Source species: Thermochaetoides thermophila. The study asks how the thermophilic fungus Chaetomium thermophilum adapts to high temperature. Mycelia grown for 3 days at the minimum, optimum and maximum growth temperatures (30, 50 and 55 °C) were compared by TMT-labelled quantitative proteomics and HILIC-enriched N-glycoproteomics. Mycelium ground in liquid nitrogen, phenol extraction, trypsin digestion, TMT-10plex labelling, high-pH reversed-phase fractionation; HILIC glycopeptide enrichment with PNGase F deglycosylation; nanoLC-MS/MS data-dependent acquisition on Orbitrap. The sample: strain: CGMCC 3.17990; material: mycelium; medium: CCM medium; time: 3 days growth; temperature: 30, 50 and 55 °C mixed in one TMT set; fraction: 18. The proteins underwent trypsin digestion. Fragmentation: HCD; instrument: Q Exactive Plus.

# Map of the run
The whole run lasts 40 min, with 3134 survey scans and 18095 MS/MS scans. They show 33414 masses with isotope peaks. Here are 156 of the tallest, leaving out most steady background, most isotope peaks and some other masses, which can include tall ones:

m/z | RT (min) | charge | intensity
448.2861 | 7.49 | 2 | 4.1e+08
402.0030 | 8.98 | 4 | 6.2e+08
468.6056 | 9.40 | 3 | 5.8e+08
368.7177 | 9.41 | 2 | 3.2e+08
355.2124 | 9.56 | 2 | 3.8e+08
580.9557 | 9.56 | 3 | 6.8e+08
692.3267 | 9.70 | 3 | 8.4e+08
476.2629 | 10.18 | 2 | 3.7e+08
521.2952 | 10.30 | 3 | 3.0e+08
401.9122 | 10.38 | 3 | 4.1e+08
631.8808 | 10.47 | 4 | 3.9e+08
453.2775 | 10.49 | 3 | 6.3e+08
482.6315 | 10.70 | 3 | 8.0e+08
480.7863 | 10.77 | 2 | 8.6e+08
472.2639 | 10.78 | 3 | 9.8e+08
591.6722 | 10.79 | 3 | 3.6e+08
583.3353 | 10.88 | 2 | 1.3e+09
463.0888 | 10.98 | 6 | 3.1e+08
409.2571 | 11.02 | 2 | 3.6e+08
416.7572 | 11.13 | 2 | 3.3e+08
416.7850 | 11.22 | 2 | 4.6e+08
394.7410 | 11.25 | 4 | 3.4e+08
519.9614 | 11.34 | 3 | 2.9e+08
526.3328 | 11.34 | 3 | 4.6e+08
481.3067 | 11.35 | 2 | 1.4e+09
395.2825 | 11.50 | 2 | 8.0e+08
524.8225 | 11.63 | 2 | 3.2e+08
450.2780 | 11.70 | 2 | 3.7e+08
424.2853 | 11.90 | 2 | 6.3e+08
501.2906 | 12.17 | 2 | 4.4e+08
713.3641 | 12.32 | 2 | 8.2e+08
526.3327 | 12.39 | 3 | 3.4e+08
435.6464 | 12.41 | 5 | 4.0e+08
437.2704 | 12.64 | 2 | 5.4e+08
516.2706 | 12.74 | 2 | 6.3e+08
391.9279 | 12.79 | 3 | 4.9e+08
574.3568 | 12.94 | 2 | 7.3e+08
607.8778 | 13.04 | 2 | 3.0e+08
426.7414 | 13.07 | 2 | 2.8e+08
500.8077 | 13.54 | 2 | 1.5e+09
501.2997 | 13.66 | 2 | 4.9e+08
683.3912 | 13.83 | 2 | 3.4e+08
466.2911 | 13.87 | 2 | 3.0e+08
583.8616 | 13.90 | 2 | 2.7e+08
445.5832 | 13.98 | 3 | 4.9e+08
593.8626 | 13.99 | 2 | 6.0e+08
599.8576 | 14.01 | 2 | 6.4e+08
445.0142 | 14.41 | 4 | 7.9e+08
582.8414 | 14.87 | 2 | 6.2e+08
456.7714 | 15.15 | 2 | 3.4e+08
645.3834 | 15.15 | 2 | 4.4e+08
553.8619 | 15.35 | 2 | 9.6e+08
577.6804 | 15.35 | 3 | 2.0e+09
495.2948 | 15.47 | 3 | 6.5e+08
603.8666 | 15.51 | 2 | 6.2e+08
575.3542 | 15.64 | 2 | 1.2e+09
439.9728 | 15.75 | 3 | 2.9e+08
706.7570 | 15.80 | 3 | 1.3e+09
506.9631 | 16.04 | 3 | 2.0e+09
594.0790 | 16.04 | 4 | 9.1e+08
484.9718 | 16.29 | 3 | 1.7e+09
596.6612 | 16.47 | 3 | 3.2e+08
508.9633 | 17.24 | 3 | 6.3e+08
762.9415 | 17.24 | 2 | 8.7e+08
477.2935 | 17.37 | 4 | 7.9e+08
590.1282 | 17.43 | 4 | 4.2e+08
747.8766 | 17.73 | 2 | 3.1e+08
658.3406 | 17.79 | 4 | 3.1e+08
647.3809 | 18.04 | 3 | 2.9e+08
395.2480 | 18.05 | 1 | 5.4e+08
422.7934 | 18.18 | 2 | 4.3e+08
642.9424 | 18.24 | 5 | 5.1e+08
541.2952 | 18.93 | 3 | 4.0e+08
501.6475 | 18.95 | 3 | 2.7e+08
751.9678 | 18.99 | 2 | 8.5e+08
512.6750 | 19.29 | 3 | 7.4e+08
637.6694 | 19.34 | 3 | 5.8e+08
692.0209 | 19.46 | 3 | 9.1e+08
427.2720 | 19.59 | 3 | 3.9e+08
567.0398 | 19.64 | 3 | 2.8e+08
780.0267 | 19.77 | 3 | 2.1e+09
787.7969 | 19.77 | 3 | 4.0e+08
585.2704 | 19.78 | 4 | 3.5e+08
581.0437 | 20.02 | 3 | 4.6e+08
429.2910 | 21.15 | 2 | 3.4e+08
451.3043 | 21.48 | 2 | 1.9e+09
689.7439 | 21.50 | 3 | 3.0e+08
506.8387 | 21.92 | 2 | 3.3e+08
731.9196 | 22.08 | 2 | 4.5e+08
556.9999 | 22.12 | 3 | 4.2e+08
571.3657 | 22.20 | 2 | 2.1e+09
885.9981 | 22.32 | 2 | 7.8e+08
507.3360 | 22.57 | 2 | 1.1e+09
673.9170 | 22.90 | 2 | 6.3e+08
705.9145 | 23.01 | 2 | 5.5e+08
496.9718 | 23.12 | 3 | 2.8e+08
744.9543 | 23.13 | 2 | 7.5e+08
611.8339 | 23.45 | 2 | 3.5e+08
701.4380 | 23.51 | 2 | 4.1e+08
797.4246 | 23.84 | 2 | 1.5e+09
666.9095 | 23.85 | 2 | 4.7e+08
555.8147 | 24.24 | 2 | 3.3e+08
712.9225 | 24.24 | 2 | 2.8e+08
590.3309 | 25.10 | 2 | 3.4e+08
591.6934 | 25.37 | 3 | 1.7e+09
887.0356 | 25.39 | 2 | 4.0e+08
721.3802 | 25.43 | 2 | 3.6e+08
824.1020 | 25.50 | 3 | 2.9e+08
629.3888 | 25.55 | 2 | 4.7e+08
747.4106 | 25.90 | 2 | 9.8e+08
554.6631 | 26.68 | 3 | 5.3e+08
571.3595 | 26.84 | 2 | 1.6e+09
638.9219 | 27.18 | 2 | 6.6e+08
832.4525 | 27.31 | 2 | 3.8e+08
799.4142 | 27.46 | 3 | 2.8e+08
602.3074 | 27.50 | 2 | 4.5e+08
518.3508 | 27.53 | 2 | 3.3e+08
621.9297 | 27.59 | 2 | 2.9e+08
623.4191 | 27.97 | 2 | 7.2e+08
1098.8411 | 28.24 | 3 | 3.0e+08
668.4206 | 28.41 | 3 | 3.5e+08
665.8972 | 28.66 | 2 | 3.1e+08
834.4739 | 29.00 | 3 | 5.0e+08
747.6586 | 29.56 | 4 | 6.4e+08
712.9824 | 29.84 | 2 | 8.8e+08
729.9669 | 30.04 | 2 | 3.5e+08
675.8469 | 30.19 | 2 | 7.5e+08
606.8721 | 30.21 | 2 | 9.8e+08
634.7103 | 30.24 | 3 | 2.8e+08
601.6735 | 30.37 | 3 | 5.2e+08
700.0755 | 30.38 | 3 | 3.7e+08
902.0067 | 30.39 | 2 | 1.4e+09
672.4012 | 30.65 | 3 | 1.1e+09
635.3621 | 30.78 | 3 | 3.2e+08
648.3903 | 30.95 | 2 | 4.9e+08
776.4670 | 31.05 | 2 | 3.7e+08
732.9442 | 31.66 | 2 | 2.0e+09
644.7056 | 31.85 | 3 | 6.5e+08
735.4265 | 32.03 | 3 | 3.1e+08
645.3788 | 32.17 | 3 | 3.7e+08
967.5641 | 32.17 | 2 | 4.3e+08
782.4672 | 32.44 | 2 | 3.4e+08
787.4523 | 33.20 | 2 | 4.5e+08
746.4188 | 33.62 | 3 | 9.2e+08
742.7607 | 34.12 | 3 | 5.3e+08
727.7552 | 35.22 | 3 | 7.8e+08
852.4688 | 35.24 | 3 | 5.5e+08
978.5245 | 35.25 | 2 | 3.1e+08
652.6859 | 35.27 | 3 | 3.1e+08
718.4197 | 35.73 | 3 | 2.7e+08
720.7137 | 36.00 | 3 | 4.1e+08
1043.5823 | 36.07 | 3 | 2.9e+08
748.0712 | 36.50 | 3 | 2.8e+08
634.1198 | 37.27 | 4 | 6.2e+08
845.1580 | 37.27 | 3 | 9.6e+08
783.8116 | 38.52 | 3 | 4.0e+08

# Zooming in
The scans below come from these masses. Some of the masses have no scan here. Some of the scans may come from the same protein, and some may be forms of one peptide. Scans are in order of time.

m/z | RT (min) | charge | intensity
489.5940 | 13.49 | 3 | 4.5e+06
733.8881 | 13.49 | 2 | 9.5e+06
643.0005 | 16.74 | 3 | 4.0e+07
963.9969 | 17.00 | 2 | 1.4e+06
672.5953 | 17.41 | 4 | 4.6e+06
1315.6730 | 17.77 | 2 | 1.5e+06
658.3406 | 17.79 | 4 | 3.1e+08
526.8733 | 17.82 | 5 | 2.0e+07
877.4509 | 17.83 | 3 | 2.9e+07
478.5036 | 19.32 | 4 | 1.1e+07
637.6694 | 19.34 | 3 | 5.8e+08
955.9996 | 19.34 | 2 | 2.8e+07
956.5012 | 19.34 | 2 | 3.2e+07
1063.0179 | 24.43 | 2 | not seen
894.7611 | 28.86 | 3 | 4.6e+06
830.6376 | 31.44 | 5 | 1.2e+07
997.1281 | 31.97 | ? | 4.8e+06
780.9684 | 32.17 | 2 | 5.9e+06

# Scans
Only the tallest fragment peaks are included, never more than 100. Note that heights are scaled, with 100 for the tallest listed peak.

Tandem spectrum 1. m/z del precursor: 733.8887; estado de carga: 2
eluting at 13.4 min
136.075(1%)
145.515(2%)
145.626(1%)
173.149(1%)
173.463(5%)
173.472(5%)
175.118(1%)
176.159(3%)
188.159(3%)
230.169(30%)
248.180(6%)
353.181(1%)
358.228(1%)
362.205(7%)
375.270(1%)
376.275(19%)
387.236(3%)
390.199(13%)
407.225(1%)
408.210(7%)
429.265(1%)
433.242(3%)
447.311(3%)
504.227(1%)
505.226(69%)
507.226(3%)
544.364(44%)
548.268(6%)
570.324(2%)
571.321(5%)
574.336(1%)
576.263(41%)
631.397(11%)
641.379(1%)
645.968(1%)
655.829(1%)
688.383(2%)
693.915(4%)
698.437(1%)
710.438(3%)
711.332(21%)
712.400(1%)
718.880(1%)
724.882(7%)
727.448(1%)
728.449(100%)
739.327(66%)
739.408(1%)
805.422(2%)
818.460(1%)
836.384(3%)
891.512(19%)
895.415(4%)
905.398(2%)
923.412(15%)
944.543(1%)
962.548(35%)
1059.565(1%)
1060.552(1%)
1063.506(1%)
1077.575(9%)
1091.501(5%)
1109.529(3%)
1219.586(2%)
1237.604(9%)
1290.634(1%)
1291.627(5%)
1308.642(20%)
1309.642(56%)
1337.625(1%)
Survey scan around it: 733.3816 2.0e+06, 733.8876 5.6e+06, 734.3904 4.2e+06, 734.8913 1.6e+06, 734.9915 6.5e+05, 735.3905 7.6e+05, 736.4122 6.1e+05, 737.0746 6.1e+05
Identified fragments: 136.075 -> imm Y | 230.169 -> cleaved tag | 353.181 -> internal PSPA | 362.205 -> a1 | 376.275 -> y1 | 390.199 -> b1 | 447.311 -> y2 | 505.226 -> b2 | 544.364 -> y3 | 548.268 -> a3 | 576.263 -> b3 | 631.397 -> y4 | 710.438 -> y5-H2O | 711.332 -> a4 | 724.882 -> parent-H2O++ | 728.449 -> y5 | 739.327 -> b4 | 836.384 -> b5 | 891.512 -> y6 | 895.415 -> a6 | 905.398 -> b6-H2O | 923.412 -> b6 | 944.543 -> y7-H2O | 962.548 -> y7 | 1059.565 -> y8-H2O | 1060.552 -> y8-NH3 | 1063.506 -> a8 | 1077.575 -> y8 | 1091.501 -> b8
Candidate peptides: {"[TMT6plex]-C[Carbamidomethyl]N[Deamidated]AYPSPAK[TMT6plex]": "99%"}

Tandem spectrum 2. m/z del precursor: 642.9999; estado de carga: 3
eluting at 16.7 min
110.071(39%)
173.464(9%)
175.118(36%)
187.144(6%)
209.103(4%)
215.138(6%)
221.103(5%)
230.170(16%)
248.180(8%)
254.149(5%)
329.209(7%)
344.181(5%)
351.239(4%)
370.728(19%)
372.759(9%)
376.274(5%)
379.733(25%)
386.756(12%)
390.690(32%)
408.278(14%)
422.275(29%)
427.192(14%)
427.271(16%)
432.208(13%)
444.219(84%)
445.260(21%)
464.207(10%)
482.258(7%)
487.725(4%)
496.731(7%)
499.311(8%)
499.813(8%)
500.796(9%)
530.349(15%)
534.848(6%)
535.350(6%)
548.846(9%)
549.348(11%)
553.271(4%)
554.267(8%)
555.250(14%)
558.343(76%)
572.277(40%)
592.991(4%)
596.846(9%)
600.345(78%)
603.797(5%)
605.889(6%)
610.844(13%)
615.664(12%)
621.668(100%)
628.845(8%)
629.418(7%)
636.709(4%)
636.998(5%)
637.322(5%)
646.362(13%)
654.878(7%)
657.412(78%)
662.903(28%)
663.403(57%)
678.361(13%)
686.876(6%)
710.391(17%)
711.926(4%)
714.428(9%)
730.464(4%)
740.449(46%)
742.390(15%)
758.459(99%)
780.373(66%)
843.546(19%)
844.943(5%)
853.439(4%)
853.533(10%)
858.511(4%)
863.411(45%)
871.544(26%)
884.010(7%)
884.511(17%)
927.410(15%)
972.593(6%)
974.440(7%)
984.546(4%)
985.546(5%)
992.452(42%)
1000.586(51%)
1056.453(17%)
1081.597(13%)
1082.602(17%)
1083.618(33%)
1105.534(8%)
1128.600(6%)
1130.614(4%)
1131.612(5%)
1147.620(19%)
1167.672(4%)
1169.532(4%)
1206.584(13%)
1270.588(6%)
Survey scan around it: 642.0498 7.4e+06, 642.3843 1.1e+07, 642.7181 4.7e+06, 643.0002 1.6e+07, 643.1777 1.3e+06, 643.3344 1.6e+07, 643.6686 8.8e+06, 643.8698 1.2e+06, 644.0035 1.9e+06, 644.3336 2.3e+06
Identified fragments: 110.071 -> imm H | 175.118 -> y1 | 187.144 -> internal TI-CO | 209.103 -> internal HA | 215.138 -> internal TI | 230.170 -> cleaved tag | 344.181 -> internal TIE | 390.690 -> y7++ | 427.192 -> y4-NH3 | 432.208 -> y8-CH4SO++ | 444.219 -> y4 | 445.260 -> b3 | 464.207 -> y8++ | 530.349 -> a4 | 554.267 -> y5-H2O | 555.250 -> y5-NH3 | 558.343 -> b4 | 572.277 -> y5 | 621.668 -> parent-CH4SO+++ | 629.418 -> a5 | 636.998 -> parent-H2O+++ | 637.322 -> parent-NH3+++ | 657.412 -> b5 | 678.361 -> b11++ | 730.464 -> a6 | 740.449 -> b6-H2O | 742.390 -> b12++ | 758.459 -> b6 | 780.373 -> y7 | 853.533 -> b7-H2O | 863.411 -> y8-CH4SO | 871.544 -> b7 | 927.410 -> y8 | 972.593 -> a8 | 992.452 -> y9-CH4SO | 1000.586 -> b8 | 1056.453 -> y9 | 1083.618 -> b9-CH4SO | 1105.534 -> y10-CH4SO | 1147.620 -> b9 | 1169.532 -> y10 | 1206.584 -> y11-CH4SO | 1270.588 -> y11
Candidate peptides: {"[TMT6plex]-AGSIVTIEM[Oxidation]HAQPGDR": "99%"}
Another precursor seems to contribute: [TMT6plex]-K[TMT6plex]NAAPGVIDPSQIR [z=3] - 600.345 -> y5 | 843.546 -> b4 | 984.546 -> y9 | 1081.597 -> y10

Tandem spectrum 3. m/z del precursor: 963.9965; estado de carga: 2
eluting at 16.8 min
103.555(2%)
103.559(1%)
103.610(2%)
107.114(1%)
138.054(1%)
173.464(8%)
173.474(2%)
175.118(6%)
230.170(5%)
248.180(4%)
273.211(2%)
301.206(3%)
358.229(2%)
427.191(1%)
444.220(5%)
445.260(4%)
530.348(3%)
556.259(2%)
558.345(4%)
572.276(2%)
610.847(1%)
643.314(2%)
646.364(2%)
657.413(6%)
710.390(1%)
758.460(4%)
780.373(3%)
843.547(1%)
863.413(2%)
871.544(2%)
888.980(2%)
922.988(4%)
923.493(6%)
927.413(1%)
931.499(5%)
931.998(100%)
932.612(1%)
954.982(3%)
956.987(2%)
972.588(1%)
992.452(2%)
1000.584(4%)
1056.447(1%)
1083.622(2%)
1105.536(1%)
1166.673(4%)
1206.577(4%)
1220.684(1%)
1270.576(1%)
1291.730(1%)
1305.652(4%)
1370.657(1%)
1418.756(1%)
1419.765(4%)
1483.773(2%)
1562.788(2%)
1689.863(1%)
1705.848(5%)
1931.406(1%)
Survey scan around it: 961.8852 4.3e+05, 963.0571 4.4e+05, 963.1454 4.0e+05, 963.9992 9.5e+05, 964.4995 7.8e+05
The same neutral mass as scan 2, at another charge and at about the same time. Recurring here: that scan's b8, y1, y4, y5, y7, y8, y9 and y11.
Identified fragments: 175.118 -> y1 | 230.170 -> cleaved tag | 273.211 -> a1 | 301.206 -> b1 | 358.229 -> b2 | 427.191 -> y4-NH3 | 444.220 -> y4 | 445.260 -> b3 | 530.348 -> a4 | 558.345 -> b4 | 572.276 -> y5 | 643.314 -> y6 | 657.413 -> b5 | 758.460 -> b6 | 780.373 -> y7 | 843.547 -> a7 | 863.413 -> y8-CH4SO | 871.544 -> b7 | 927.413 -> y8 | 931.998 -> parent-CH4SO++ | 954.982 -> parent-H2O++ | 972.588 -> a8 | 992.452 -> y9-CH4SO | 1000.584 -> b8 | 1056.447 -> y9 | 1083.622 -> b9-CH4SO | 1105.536 -> y10-CH4SO | 1206.577 -> y11-CH4SO | 1220.684 -> b10-CH4SO | 1270.576 -> y11 | 1305.652 -> y12-CH4SO | 1483.773 -> b12 | 1562.788 -> y15-CH4SO
Candidate peptides: {"[TMT6plex]-AGSIVTIEM[Oxidation]HAQPGDR": "99%"}

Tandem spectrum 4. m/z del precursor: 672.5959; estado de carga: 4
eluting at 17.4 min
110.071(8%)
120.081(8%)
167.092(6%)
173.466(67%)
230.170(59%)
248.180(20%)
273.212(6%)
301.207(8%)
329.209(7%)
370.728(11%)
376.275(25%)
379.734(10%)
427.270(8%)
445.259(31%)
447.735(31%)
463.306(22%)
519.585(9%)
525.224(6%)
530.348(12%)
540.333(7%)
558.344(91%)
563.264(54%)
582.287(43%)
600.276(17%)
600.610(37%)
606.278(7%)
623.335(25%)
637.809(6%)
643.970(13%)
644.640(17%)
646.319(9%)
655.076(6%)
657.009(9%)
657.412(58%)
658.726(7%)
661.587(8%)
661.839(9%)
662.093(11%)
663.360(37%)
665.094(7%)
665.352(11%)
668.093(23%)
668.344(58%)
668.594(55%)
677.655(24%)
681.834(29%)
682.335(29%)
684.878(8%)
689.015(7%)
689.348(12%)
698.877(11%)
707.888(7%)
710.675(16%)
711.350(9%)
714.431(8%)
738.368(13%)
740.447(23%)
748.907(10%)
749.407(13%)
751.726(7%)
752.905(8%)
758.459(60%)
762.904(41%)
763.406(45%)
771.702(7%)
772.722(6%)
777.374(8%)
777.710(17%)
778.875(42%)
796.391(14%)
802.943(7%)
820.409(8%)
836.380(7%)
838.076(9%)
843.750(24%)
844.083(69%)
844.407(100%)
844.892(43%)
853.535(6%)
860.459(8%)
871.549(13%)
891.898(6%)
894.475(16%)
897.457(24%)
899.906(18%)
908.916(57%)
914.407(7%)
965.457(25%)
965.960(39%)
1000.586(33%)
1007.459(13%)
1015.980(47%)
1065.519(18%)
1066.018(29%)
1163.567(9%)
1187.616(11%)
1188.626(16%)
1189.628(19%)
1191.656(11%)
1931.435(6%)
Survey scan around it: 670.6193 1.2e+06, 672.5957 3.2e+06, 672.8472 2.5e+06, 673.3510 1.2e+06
Against scan 3, this peptide measures about 760.38 Da heavier. The peaks in common include that scan's b1, b3, b4, b5, b6, b7 and b8.
Identified fragments: 110.071 -> imm H | 230.170 -> cleaved tag | 273.212 -> a1 | 301.207 -> b1 | 376.275 -> y1 | 445.259 -> b3 | 447.735 -> y5++ | 463.306 -> y2 | 519.585 -> y11+++ | 525.224 -> internal MH[Carbamidomethyl]AQ | 530.348 -> a4 | 540.333 -> b4-H2O | 558.344 -> b4 | 563.264 -> y12+++ | 582.287 -> y8++ | 606.278 -> y13+++ | 623.335 -> y3 | 637.809 -> y9-NH3++ | 643.970 -> y14+++ | 646.319 -> y9++ | 657.412 -> b5 | 663.360 -> b10++ | 668.093 -> parent-H2O++++ | 668.344 -> parent-NH3++++ | 668.594 -> parent-NH3++++ 13C | 677.655 -> y15+++ | 681.834 -> y10++ | 682.335 -> y10++ 13C | 689.015 -> b17+++ | 689.348 -> b17+++ 13C | 698.877 -> b11++ | 710.675 -> y16+++ | 738.368 -> y4 | 740.447 -> b6-H2O | 758.459 -> b6 | 762.904 -> b12++ | 763.406 -> b12++ 13C | 778.875 -> y11++ | 796.391 -> y19+++ | 853.535 -> b7-H2O | 871.549 -> b7 | 897.457 -> b15++ | 899.906 -> y13-H2O++ | 908.916 -> y13++ | 965.457 -> y14++ | 965.960 -> y14++ 13C | 1000.586 -> b8 | 1007.459 -> y15-NH3++ | 1015.980 -> y15++ | 1065.519 -> y16++ | 1066.018 -> y16++ 13C | 1163.567 -> y8
Candidate peptides: {"[TMT6plex]-AGSIVTIEMH[Carbamidomethyl]AQPGDRDC[Carbamidomethyl]SK[TMT6plex]": "75%"}

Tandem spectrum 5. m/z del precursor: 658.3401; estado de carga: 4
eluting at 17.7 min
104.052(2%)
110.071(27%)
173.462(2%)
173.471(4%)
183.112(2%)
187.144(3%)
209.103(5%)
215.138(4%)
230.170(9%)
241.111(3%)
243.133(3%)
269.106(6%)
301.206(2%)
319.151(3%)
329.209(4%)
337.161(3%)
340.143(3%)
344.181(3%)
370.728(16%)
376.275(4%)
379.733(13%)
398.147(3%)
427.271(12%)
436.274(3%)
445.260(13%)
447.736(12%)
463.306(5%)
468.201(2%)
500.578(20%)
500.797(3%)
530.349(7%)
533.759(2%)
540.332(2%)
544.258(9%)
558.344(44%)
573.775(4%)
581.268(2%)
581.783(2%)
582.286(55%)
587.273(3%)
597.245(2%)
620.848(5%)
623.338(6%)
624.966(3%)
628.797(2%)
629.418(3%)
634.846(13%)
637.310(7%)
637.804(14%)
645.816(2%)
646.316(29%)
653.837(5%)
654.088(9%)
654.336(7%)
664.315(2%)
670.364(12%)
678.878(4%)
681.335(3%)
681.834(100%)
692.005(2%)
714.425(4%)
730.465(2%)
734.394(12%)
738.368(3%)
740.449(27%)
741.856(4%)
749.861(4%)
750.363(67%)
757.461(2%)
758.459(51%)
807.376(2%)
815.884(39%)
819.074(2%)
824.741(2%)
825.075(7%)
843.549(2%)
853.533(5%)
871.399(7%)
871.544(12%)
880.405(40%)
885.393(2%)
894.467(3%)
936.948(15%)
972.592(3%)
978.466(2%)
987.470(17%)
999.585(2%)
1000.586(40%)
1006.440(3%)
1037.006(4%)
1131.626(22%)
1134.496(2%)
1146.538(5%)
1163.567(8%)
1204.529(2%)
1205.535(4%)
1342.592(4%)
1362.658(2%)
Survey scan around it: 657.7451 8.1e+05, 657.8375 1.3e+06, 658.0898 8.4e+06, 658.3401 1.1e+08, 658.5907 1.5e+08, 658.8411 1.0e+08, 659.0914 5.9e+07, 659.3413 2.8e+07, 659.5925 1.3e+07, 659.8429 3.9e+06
Against scan 3, the neutral mass is about 703.35 Da heavier. The peaks in common include that scan's b1, b3, b4, b6, b7 and b8.
Identified fragments: 104.052 -> imm M | 110.071 -> imm H | 187.144 -> internal TI-CO | 209.103 -> internal HA | 215.138 -> internal TI | 230.170 -> cleaved tag | 241.111 -> internal MH-CO | 243.133 -> internal IE | 269.106 -> internal MH | 301.206 -> b1 | 337.161 -> internal HAQ | 340.143 -> internal MHA | 344.181 -> internal TIE | 376.275 -> y1 | 398.147 -> internal EMH | 445.260 -> b3 | 447.736 -> y5++ | 463.306 -> y2 | 468.201 -> internal MHAQ | 500.578 -> y11+++ | 530.349 -> a4 | 533.759 -> y7++ | 540.332 -> b4-H2O | 544.258 -> y12+++ | 558.344 -> b4 | 573.775 -> y8-NH3++ | 582.286 -> y8++ | 587.273 -> y13+++ | 623.338 -> y3 | 624.966 -> y14+++ | 634.846 -> b10++ | 637.310 -> y9-H2O++ | 637.804 -> y9-NH3++ | 646.316 -> y9++ | 653.837 -> parent-H2O++++ | 654.088 -> parent-NH3++++ | 654.336 -> parent-NH3++++ 13C | 670.364 -> b11++ | 681.834 -> y10++ | 730.465 -> a6 | 734.394 -> b12++ | 738.368 -> y4 | 740.449 -> b6-H2O | 741.856 -> y11-NH3++ | 750.363 -> y11++ | 758.459 -> b6 | 807.376 -> y12-NH3++ | 815.884 -> y12++ | 843.549 -> a7 | 853.533 -> b7-H2O | 871.399 -> y13-H2O++ | 871.544 -> b7 | 880.405 -> y13++ | 894.467 -> y5 | 936.948 -> y14++ | 972.592 -> a8 | 978.466 -> y15-H2O++ | 987.470 -> y15++ | 1000.586 -> b8 | 1037.006 -> y16++ | 1131.626 -> b9 | 1146.538 -> y8-NH3 | 1163.567 -> y8 | 1362.658 -> y10
Candidate peptides: {"[TMT6plex]-AGSIVTIEMHAQPGDRDC[Carbamidomethyl]SK[TMT6plex]": "99%"}

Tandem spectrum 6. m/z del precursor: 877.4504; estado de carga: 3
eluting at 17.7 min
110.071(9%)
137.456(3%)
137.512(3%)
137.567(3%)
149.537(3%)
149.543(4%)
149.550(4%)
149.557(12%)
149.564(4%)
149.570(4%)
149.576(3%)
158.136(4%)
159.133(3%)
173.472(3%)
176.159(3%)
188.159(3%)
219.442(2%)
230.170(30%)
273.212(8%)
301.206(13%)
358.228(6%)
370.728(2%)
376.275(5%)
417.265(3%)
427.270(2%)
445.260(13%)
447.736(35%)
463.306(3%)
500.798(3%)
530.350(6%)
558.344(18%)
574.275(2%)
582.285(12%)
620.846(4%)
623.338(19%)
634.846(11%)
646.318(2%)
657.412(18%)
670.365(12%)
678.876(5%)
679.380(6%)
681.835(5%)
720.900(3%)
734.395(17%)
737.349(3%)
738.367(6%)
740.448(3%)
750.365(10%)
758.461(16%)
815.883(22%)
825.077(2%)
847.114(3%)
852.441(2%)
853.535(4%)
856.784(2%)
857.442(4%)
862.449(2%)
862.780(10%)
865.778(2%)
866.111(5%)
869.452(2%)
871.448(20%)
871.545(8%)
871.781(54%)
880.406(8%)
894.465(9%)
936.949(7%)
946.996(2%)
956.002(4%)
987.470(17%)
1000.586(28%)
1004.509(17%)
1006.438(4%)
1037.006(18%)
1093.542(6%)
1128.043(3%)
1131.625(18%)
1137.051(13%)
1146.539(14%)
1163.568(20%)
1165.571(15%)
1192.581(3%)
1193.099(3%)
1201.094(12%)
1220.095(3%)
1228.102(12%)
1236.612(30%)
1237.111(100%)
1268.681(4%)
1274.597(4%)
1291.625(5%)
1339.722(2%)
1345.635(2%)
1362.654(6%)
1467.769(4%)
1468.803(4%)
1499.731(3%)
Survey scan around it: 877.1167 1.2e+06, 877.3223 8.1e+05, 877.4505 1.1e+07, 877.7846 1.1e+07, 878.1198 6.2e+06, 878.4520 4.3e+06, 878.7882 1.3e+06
Same neutral mass as scan 5, in a different charge state and at about the same time. Recurring here: scan 5's y10, y10++, y11++, y12++, y13++, y14++, y15++ and y16++.
Identified fragments: 110.071 -> imm H | 230.170 -> cleaved tag | 273.212 -> a1 | 301.206 -> b1 | 358.228 -> b2 | 376.275 -> y1 | 417.265 -> a3 | 445.260 -> b3 | 447.736 -> y5++ | 463.306 -> y2 | 530.350 -> a4 | 558.344 -> b4 | 582.285 -> y8++ | 623.338 -> y3 | 634.846 -> b10++ | 646.318 -> y9++ | 657.412 -> b5 | 670.365 -> b11++ | 681.835 -> y10++ | 734.395 -> b12++ | 738.367 -> y4 | 740.448 -> b6-H2O | 750.365 -> y11++ | 758.461 -> b6 | 815.883 -> y12++ | 853.535 -> b7-H2O | 871.448 -> parent-H2O+++ | 871.545 -> b7 | 871.781 -> parent-NH3+++ | 880.406 -> y13++ | 894.465 -> y5 | 936.949 -> y14++ | 946.996 -> b16++ | 987.470 -> y15++ | 1000.586 -> b8 | 1004.509 -> b17++ | 1037.006 -> y16++ | 1093.542 -> y17++ | 1128.043 -> b19++ | 1131.625 -> b9 | 1146.539 -> y8-NH3 | 1163.568 -> y8 | 1165.571 -> y19++ | 1268.681 -> b10 | 1274.597 -> y9-NH3 | 1291.625 -> y9 | 1339.722 -> b11 | 1345.635 -> y10-NH3 | 1362.654 -> y10 | 1467.769 -> b12 | 1499.731 -> y11
Candidate peptides: {"[TMT6plex]-AGSIVTIEMHAQPGDRDC[Carbamidomethyl]SK[TMT6plex]": "99%"}

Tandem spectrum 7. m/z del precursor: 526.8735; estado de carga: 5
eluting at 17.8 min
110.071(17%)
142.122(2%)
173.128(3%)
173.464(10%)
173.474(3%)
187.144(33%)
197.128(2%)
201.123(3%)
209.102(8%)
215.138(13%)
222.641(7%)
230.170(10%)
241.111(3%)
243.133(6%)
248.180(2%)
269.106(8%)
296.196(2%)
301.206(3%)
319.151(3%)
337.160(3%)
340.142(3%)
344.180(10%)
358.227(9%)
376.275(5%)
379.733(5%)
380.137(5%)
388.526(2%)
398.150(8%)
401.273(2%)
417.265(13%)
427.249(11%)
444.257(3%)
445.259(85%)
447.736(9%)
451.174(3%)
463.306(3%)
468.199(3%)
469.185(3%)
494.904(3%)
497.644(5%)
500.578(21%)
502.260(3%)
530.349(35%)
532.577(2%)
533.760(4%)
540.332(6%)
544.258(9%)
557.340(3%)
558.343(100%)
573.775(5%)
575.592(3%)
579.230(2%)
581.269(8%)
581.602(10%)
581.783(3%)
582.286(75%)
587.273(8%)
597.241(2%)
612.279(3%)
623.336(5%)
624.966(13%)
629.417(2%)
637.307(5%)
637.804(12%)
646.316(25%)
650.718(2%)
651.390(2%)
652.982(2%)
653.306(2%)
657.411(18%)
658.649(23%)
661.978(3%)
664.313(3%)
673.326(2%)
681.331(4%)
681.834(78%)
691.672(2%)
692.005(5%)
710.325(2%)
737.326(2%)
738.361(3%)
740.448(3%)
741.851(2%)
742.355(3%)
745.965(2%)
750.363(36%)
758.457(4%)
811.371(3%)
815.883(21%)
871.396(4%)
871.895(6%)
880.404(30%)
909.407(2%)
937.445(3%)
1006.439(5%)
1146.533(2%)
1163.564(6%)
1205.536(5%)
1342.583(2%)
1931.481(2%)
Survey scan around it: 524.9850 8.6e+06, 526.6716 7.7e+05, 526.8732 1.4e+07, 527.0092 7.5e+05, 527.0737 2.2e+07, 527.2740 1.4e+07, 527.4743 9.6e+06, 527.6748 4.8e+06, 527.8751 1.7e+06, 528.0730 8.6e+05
Same neutral mass as scan 5, in a different charge state and at about the same time. The peaks in common include that scan's y10++, y11++, y11+++, y12++, y12+++, y13++, y13+++ and y14+++.
Identified fragments: 110.071 -> imm H | 173.128 -> internal SI-CO | 187.144 -> internal TI-CO | 197.128 -> internal TI-H2O | 201.123 -> internal SI | 209.102 -> internal HA | 215.138 -> internal TI | 230.170 -> cleaved tag | 241.111 -> internal MH-CO | 243.133 -> internal IE | 269.106 -> internal MH | 301.206 -> b1 | 337.160 -> internal HAQ | 340.142 -> internal MHA | 344.180 -> internal TIE | 358.227 -> b2 | 376.275 -> y1 | 380.137 -> internal EMH-H2O | 388.526 -> y8+++ | 398.150 -> internal EMH | 417.265 -> a3 | 427.249 -> b3-H2O | 445.259 -> b3 | 447.736 -> y5++ | 463.306 -> y2 | 468.199 -> internal MHAQ | 469.185 -> internal EMHA | 500.578 -> y11+++ | 530.349 -> a4 | 533.760 -> y7++ | 540.332 -> b4-H2O | 544.258 -> y12+++ | 558.343 -> b4 | 573.775 -> y8-NH3++ | 582.286 -> y8++ | 587.273 -> y13+++ | 623.336 -> y3 | 624.966 -> y14+++ | 629.417 -> a5 | 637.307 -> y9-H2O++ | 637.804 -> y9-NH3++ | 646.316 -> y9++ | 657.411 -> b5 | 658.649 -> y15+++ | 673.326 -> y10-NH3++ | 681.834 -> y10++ | 691.672 -> y16+++ | 692.005 -> y16+++ 13C | 738.361 -> y4 | 740.448 -> b6-H2O | 741.851 -> y11-NH3++ | 742.355 -> y11-NH3++ 13C | 750.363 -> y11++ | 758.457 -> b6 | 815.883 -> y12++ | 871.396 -> y13-H2O++ | 871.895 -> y13-NH3++ | 880.404 -> y13++ | 1146.533 -> y8-NH3 | 1163.564 -> y8
Candidate peptides: {"[TMT6plex]-AGSIVTIEMHAQPGDRDC[Carbamidomethyl]SK[TMT6plex]": "99%"}

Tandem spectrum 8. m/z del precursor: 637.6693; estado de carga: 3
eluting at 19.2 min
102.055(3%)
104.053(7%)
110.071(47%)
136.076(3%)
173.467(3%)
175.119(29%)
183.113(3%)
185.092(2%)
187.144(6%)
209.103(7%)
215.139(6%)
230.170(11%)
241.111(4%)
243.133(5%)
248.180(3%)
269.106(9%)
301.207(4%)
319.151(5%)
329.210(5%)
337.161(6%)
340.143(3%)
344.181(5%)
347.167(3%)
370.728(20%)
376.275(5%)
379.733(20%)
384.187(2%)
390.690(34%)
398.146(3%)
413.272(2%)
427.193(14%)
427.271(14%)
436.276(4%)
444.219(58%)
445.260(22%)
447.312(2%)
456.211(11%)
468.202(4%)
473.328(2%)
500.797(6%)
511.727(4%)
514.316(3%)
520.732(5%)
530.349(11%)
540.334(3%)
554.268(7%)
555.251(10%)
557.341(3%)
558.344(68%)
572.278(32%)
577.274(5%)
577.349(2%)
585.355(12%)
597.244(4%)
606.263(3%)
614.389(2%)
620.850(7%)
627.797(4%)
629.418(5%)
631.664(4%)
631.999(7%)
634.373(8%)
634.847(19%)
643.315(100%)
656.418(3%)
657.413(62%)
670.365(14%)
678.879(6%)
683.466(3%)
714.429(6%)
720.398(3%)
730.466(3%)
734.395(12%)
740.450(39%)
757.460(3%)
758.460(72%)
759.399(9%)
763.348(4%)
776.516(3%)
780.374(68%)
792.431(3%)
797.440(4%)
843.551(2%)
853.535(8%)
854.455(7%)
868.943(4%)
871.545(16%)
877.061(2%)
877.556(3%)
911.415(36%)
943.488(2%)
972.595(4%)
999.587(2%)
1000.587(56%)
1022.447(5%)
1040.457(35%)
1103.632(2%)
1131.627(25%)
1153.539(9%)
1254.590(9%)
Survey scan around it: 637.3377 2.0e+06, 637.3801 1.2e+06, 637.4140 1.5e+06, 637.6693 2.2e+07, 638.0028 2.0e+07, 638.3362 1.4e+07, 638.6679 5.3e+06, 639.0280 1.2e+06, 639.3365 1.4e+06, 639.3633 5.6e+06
Compared with scan 2, this peptide measures about 15.99 Da lighter. The peaks in common include scan 2's b6, b7, b8, y1, y4, y5, y7 and y7++. Moved by the same mass, divided by the ion's charge: scan 2's b9 to 1131.627, b11++ to 670.365, b12++ to 734.395, y8 to 911.415, y8++ to 456.211.
Identified fragments: 102.055 -> imm E | 104.053 -> imm M | 110.071 -> imm H | 175.119 -> y1 | 187.144 -> internal TI-CO | 209.103 -> internal HA | 215.139 -> internal TI | 230.170 -> cleaved tag | 241.111 -> internal MH-CO | 243.133 -> internal IE | 269.106 -> internal MH | 301.207 -> b1 | 337.161 -> internal HAQ | 340.143 -> internal MHA | 344.181 -> internal TIE | 347.167 -> y3 | 390.690 -> y7++ | 398.146 -> internal EMH | 427.193 -> y4-NH3 | 444.219 -> y4 | 445.260 -> b3 | 456.211 -> y8++ | 468.202 -> internal MHAQ | 511.727 -> y9-H2O++ | 520.732 -> y9++ | 530.349 -> a4 | 540.334 -> b4-H2O | 554.268 -> y5-H2O | 555.251 -> y5-NH3 | 558.344 -> b4 | 572.278 -> y5 | 577.274 -> y10++ | 627.797 -> y11++ | 629.418 -> a5 | 631.664 -> parent-H2O+++ | 631.999 -> parent-NH3+++ | 634.847 -> b10++ | 643.315 -> y6 | 657.413 -> b5 | 670.365 -> b11++ | 730.466 -> a6 | 734.395 -> b12++ | 740.450 -> b6-H2O | 758.460 -> b6 | 763.348 -> y7-NH3 | 780.374 -> y7 | 843.551 -> a7 | 853.535 -> b7-H2O | 868.943 -> b15++ | 871.545 -> b7 | 911.415 -> y8 | 972.595 -> a8 | 1000.587 -> b8 | 1022.447 -> y9-H2O | 1040.457 -> y9 | 1103.632 -> a9 | 1131.627 -> b9 | 1153.539 -> y10 | 1254.590 -> y11
Candidate peptides: {"[TMT6plex]-AGSIVTIEMHAQPGDR": "99%"}

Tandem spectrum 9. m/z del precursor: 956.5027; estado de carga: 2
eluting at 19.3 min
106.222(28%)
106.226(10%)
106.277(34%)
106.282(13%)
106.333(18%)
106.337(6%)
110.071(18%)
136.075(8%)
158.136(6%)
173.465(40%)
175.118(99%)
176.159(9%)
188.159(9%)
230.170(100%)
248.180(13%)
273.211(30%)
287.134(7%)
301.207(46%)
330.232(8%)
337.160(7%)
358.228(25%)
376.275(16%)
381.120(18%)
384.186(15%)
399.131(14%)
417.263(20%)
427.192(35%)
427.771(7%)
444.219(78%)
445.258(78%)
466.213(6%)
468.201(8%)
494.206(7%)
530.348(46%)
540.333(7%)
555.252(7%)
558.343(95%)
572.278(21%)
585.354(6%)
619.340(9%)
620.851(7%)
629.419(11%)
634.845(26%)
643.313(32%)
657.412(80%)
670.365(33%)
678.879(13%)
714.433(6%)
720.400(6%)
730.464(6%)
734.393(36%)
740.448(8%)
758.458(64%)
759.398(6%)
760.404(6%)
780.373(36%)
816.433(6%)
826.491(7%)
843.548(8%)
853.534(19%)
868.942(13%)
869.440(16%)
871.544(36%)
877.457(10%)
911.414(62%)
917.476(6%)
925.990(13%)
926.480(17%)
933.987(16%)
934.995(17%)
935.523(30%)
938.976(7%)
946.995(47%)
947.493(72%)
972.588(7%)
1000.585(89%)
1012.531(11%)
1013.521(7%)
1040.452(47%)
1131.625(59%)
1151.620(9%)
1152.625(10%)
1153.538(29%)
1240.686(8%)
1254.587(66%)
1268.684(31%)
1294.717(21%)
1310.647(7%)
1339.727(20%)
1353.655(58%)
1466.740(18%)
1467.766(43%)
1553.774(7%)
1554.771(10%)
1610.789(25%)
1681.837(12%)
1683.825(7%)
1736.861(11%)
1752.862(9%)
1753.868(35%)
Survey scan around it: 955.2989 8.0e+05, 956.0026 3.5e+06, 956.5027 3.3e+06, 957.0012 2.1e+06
Identified fragments: 110.071 -> imm H | 175.118 -> y1 | 230.170 -> cleaved tag | 273.211 -> a1 | 301.207 -> b1 | 330.232 -> a2 | 337.160 -> internal HAQ | 358.228 -> b2 | 417.263 -> a3 | 427.192 -> y4-NH3 | 444.219 -> y4 | 445.258 -> b3 | 468.201 -> internal MHAQ | 530.348 -> a4 | 540.333 -> b4-H2O | 555.252 -> y5-NH3 | 558.343 -> b4 | 572.278 -> y5 | 629.419 -> a5 | 634.845 -> b10++ | 643.313 -> y6 | 657.412 -> b5 | 670.365 -> b11++ | 730.464 -> a6 | 734.393 -> b12++ | 740.448 -> b6-H2O | 758.458 -> b6 | 780.373 -> y7 | 843.548 -> a7 | 853.534 -> b7-H2O | 868.942 -> b15++ | 869.440 -> b15++ 13C | 871.544 -> b7 | 911.414 -> y8 | 946.995 -> parent-H2O++ | 947.493 -> parent-NH3++ | 972.588 -> a8 | 1000.585 -> b8 | 1040.452 -> y9 | 1131.625 -> b9 | 1153.538 -> y10 | 1240.686 -> a10 | 1254.587 -> y11 | 1268.684 -> b10 | 1339.727 -> b11 | 1353.655 -> y12 | 1466.740 -> y13 | 1467.766 -> b12 | 1553.774 -> y14 | 1554.771 -> y14 13C | 1610.789 -> y15
Candidate peptides: {"[TMT6plex]-AGSIVTIEMHAQPGDR isolated at M+1": "99%"}

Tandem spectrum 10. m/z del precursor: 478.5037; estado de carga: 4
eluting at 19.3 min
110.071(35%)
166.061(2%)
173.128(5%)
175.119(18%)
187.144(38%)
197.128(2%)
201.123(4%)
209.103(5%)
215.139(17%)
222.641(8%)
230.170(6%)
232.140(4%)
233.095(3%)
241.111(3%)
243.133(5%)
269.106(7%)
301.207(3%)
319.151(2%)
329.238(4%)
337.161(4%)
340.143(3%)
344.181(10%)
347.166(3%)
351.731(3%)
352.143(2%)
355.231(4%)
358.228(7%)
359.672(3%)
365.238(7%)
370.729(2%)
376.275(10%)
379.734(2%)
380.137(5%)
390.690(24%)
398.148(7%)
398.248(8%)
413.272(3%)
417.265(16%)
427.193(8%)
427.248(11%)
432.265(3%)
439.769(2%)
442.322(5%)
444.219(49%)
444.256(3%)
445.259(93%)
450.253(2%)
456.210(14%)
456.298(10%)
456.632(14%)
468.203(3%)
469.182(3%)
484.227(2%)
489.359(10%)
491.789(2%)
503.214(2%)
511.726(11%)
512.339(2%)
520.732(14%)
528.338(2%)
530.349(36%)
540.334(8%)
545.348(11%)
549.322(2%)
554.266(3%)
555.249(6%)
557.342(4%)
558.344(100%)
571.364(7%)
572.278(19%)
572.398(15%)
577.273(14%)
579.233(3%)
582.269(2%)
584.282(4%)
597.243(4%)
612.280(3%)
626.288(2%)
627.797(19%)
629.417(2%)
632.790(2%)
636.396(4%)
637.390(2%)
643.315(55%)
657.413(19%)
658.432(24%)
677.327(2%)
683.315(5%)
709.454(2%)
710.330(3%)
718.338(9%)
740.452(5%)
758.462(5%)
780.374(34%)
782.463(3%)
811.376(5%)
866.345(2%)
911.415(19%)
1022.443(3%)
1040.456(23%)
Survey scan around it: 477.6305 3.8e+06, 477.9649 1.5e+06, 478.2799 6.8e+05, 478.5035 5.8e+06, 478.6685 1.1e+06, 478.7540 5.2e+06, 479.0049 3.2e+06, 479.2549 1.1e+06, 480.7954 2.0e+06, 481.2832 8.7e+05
The same neutral mass as scan 8, at another charge and at about the same time. Recurring here: that scan's y7, y7++, y8, y8++, y9, y9++, y10++ and y11++.
Identified fragments: 110.071 -> imm H | 173.128 -> internal SI-CO | 175.119 -> y1 | 187.144 -> internal TI-CO | 197.128 -> internal TI-H2O | 201.123 -> internal SI | 209.103 -> internal HA | 215.139 -> internal TI | 230.170 -> cleaved tag | 241.111 -> internal MH-CO | 243.133 -> internal IE | 269.106 -> internal MH | 301.207 -> b1 | 337.161 -> internal HAQ | 340.143 -> internal MHA | 344.181 -> internal TIE | 347.166 -> y3 | 358.228 -> b2 | 380.137 -> internal EMH-H2O | 390.690 -> y7++ | 398.148 -> internal EMH | 417.265 -> a3 | 427.193 -> y4-NH3 | 427.248 -> b3-H2O | 444.219 -> y4 | 445.259 -> b3 | 456.210 -> y8++ | 468.203 -> internal MHAQ | 511.726 -> y9-H2O++ | 520.732 -> y9++ | 530.349 -> a4 | 540.334 -> b4-H2O | 554.266 -> y5-H2O | 555.249 -> y5-NH3 | 558.344 -> b4 | 572.278 -> y5 | 577.273 -> y10++ | 626.288 -> y6-NH3 | 627.797 -> y11++ | 629.417 -> a5 | 643.315 -> y6 | 657.413 -> b5 | 677.327 -> y12++ | 740.452 -> b6-H2O | 758.462 -> b6 | 780.374 -> y7 | 911.415 -> y8 | 1022.443 -> y9-H2O | 1040.456 -> y9
Candidate peptides: {"[TMT6plex]-AGSIVTIEMHAQPGDR": "99%"}

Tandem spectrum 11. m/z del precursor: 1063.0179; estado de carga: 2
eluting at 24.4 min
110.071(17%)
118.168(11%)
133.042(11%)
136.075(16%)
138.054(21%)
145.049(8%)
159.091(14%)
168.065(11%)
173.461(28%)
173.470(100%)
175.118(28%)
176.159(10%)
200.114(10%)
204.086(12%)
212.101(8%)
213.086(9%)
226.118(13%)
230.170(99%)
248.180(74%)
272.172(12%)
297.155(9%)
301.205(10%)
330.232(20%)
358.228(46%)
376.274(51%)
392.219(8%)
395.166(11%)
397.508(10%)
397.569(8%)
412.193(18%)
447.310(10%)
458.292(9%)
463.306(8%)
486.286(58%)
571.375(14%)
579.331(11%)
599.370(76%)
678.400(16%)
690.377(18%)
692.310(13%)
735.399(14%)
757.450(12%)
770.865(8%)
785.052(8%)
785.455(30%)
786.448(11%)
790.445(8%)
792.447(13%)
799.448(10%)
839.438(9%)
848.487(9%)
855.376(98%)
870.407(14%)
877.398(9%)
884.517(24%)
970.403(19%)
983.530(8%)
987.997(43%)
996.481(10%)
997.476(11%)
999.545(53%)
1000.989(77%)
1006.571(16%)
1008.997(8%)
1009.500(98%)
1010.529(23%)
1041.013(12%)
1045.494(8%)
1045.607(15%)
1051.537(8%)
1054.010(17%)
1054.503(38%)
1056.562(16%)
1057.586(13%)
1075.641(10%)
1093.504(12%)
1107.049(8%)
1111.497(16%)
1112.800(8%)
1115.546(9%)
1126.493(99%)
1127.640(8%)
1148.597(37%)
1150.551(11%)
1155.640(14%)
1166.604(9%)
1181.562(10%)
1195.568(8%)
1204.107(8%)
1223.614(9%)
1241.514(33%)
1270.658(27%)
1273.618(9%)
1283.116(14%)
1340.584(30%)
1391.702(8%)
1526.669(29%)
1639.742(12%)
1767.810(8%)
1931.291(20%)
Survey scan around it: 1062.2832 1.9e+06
Identified fragments: 133.042 -> imm C(cam) | 136.075 -> imm Y | 159.091 -> imm W | 175.118 -> y1 | 230.170 -> cleaved tag | 330.232 -> a1 | 358.228 -> b1 | 458.292 -> a2 | 486.286 -> b2 | 571.375 -> a3 | 599.370 -> b3 | 692.310 -> y6 | 757.450 -> a4 | 785.455 -> b4 | 855.376 -> y7 | 884.517 -> b5 | 970.403 -> y8 | 999.545 -> b6 | 1054.010 -> parent-H2O++ | 1054.503 -> parent-NH3++ | 1056.562 -> b7 | 1126.493 -> y10 | 1127.640 -> a8 | 1155.640 -> b8 | 1241.514 -> y11 | 1270.658 -> b9 | 1340.584 -> y12 | 1526.669 -> y13 | 1639.742 -> y14 | 1767.810 -> y15
Candidate peptides: {"[TMT6plex]-QQLWVDGVDYGTQC[Carbamidomethyl]AR": "99%"}

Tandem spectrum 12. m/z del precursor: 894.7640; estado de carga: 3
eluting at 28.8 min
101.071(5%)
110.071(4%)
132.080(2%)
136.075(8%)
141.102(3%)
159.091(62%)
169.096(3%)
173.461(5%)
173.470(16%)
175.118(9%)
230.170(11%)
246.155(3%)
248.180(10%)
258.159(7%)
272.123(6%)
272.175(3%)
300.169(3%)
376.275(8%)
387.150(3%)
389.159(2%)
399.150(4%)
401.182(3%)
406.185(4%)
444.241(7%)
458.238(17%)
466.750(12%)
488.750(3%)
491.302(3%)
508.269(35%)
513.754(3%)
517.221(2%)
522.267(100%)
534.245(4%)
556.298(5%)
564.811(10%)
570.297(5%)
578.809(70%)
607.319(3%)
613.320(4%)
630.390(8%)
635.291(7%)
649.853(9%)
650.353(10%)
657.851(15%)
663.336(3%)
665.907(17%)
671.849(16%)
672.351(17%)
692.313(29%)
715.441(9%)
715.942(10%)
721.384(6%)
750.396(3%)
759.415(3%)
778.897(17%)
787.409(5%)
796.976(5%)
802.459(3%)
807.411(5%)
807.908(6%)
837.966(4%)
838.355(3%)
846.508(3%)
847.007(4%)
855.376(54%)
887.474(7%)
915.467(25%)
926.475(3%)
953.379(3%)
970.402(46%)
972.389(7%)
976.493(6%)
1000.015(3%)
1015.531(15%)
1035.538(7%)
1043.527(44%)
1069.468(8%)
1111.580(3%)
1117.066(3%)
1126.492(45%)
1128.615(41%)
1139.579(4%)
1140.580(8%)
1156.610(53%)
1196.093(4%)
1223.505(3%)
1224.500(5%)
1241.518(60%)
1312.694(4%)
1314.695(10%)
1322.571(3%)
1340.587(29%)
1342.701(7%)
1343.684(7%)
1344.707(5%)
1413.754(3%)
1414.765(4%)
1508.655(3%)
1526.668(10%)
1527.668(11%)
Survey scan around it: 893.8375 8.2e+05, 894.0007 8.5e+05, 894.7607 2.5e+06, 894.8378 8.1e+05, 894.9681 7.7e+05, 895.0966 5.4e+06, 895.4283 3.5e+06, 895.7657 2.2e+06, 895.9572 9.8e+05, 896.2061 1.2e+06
Compared with scan 11, the neutral mass is about 557.25 Da heavier. The peaks in common include that scan's y1, y6, y7, y8, y10, y11, y12 and y13. Moved by the same mass: that scan's b1 to 915.467 (b6 here), b2 to 1043.527 (b7 here), b3 to 1156.610 (b8 here), b4 to 1342.701 (b9 here).
Identified fragments: 101.071 -> imm Q | 110.071 -> imm H | 136.075 -> imm Y | 159.091 -> imm W | 175.118 -> y1 | 230.170 -> cleaved tag | 246.155 -> y2 | 272.123 -> internal VDG | 272.175 -> internal LW-CO | 300.169 -> internal LW | 387.150 -> internal DGVD | 389.159 -> y3-NH3 | 401.182 -> internal WVD | 406.185 -> y3 | 458.238 -> b6++ | 513.754 -> b7-NH3++ | 517.221 -> y4-NH3 | 522.267 -> b7++ | 534.245 -> y4 | 570.297 -> b8-NH3++ | 578.809 -> b8++ | 635.291 -> y5 | 663.336 -> b9-NH3++ | 671.849 -> b9++ | 672.351 -> b9++ 13C | 692.313 -> y6 | 721.384 -> b10++ | 759.415 -> a5 | 778.897 -> b11++ | 787.409 -> b5 | 807.411 -> b12++ | 807.908 -> b12++ 13C | 838.355 -> y7-NH3 | 855.376 -> y7 | 887.474 -> a6 | 915.467 -> b6 | 953.379 -> y8-NH3 | 970.402 -> y8 | 1015.531 -> a7 | 1043.527 -> b7 | 1069.468 -> y9 | 1126.492 -> y10 | 1128.615 -> a8 | 1139.579 -> b8-NH3 | 1156.610 -> b8 | 1223.505 -> y11-H2O | 1224.500 -> y11-NH3 | 1241.518 -> y11 | 1314.695 -> a9 | 1322.571 -> y12-H2O | 1340.587 -> y12 | 1342.701 -> b9 | 1508.655 -> y13-H2O | 1526.668 -> y13 | 1527.668 -> y13 13C
Candidate peptides: {"[TMT6plex]-AHAMFQQLWVDGVDYGTQC[Carbamidomethyl]AR": "99%"}

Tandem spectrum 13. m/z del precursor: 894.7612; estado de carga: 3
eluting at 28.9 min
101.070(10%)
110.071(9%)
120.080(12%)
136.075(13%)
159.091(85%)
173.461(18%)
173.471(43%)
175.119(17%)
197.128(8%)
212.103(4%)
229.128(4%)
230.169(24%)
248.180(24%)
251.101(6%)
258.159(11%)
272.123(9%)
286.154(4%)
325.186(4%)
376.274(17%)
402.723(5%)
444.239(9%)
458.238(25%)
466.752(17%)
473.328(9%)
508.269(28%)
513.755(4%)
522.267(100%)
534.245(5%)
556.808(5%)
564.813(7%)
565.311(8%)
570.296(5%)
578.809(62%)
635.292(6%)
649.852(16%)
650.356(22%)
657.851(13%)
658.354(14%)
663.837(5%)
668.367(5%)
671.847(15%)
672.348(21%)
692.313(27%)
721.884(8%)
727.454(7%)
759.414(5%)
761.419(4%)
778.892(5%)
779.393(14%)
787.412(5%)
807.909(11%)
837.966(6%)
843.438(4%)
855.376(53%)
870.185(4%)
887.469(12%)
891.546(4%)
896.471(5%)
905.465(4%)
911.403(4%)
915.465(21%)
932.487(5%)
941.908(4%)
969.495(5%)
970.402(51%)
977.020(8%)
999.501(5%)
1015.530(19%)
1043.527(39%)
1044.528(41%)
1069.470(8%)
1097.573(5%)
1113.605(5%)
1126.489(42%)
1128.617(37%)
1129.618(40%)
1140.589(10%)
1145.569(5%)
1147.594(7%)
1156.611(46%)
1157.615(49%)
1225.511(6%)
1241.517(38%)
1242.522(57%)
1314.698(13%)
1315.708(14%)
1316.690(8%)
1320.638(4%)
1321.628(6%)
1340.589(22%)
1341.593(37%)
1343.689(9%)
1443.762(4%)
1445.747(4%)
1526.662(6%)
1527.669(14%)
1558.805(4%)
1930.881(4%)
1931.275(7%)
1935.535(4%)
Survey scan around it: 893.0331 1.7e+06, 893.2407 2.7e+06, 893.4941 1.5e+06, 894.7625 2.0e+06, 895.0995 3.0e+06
Same precursor as scan 12 and at about the same time. The peaks in common include that scan's y6, y7, y8, y9, y10, y11, y12 and y13.
Identified fragments: 101.070 -> imm Q | 110.071 -> imm H | 120.080 -> imm F | 136.075 -> imm Y | 159.091 -> imm W | 175.119 -> y1 | 229.128 -> y2-NH3 | 230.169 -> cleaved tag | 258.159 -> internal WV-CO | 272.123 -> internal VDG | 286.154 -> internal WV | 458.238 -> b6++ | 513.755 -> b7-NH3++ | 522.267 -> b7++ | 534.245 -> y4 | 570.296 -> b8-NH3++ | 578.809 -> b8++ | 635.292 -> y5 | 671.847 -> b9++ | 672.348 -> b9++ 13C | 692.313 -> y6 | 759.414 -> a5 | 778.892 -> b11++ | 787.412 -> b5 | 855.376 -> y7 | 887.469 -> a6 | 915.465 -> b6 | 970.402 -> y8 | 1015.530 -> a7 | 1043.527 -> b7 | 1044.528 -> b7 13C | 1069.470 -> y9 | 1126.489 -> y10 | 1128.617 -> a8 | 1129.618 -> a8 13C | 1156.611 -> b8 | 1157.615 -> b8 13C | 1241.517 -> y11 | 1242.522 -> y11 13C | 1340.589 -> y12 | 1526.662 -> y13
Candidate peptides: {"[TMT6plex]-AHAMFQQLWVDGVDYGTQC[Carbamidomethyl]AR": "99%"}

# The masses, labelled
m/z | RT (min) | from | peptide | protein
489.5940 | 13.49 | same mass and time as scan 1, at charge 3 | [TMT6plex]-C[Carbamidomethyl]N[Deamidated]AYPSPAK[TMT6plex] | lytic cellulose monooxygenase (C4-dehydrogenating) (G0S408)
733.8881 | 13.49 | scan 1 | [TMT6plex]-C[Carbamidomethyl]N[Deamidated]AYPSPAK[TMT6plex] | lytic cellulose monooxygenase (C4-dehydrogenating) (G0S408)
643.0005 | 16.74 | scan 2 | [TMT6plex]-AGSIVTIEM[Oxidation]HAQPGDR | lytic cellulose monooxygenase (C4-dehydrogenating) (G0S408)
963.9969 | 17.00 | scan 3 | [TMT6plex]-AGSIVTIEM[Oxidation]HAQPGDR | lytic cellulose monooxygenase (C4-dehydrogenating) (G0S408)
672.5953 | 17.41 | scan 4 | [TMT6plex]-AGSIVTIEMH[Carbamidomethyl]AQPGDRDC[Carbamidomethyl]SK[TMT6plex] (uncertain) | lytic cellulose monooxygenase (C4-dehydrogenating) (G0S408), if the peptide is right
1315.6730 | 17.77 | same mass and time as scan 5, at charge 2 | [TMT6plex]-AGSIVTIEMHAQPGDRDC[Carbamidomethyl]SK[TMT6plex] | lytic cellulose monooxygenase (C4-dehydrogenating) (G0S408)
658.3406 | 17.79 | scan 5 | [TMT6plex]-AGSIVTIEMHAQPGDRDC[Carbamidomethyl]SK[TMT6plex] | lytic cellulose monooxygenase (C4-dehydrogenating) (G0S408)
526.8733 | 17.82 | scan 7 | [TMT6plex]-AGSIVTIEMHAQPGDRDC[Carbamidomethyl]SK[TMT6plex] | lytic cellulose monooxygenase (C4-dehydrogenating) (G0S408)
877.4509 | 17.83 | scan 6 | [TMT6plex]-AGSIVTIEMHAQPGDRDC[Carbamidomethyl]SK[TMT6plex] | lytic cellulose monooxygenase (C4-dehydrogenating) (G0S408)
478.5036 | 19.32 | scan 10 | [TMT6plex]-AGSIVTIEMHAQPGDR | lytic cellulose monooxygenase (C4-dehydrogenating) (G0S408)
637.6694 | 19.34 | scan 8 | [TMT6plex]-AGSIVTIEMHAQPGDR | lytic cellulose monooxygenase (C4-dehydrogenating) (G0S408)
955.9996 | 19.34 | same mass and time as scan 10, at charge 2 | [TMT6plex]-AGSIVTIEMHAQPGDR | lytic cellulose monooxygenase (C4-dehydrogenating) (G0S408)
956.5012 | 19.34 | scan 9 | [TMT6plex]-AGSIVTIEMHAQPGDR isolated at M+1 | lytic cellulose monooxygenase (C4-dehydrogenating) (G0S408)
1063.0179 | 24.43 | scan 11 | [TMT6plex]-QQLWVDGVDYGTQC[Carbamidomethyl]AR | lytic cellulose monooxygenase (C4-dehydrogenating) (G0S408)
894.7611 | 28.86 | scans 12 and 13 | [TMT6plex]-AHAMFQQLWVDGVDYGTQC[Carbamidomethyl]AR | lytic cellulose monooxygenase (C4-dehydrogenating) (G0S408)
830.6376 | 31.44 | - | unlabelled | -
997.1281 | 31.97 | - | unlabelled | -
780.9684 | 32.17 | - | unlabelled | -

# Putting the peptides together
- Scans 1, 2, 3, 5, 6, 7, 8, 9, 10, 11, 12 and 13: 5 peptides of lytic cellulose monooxygenase (C4-dehydrogenating) (CTHT_0022130, G0S408, Chaetomium thermophilum). These scans cover residues 19-39, 57-65 and 72-91 of its 322 residues. Scan 4 may belong here too.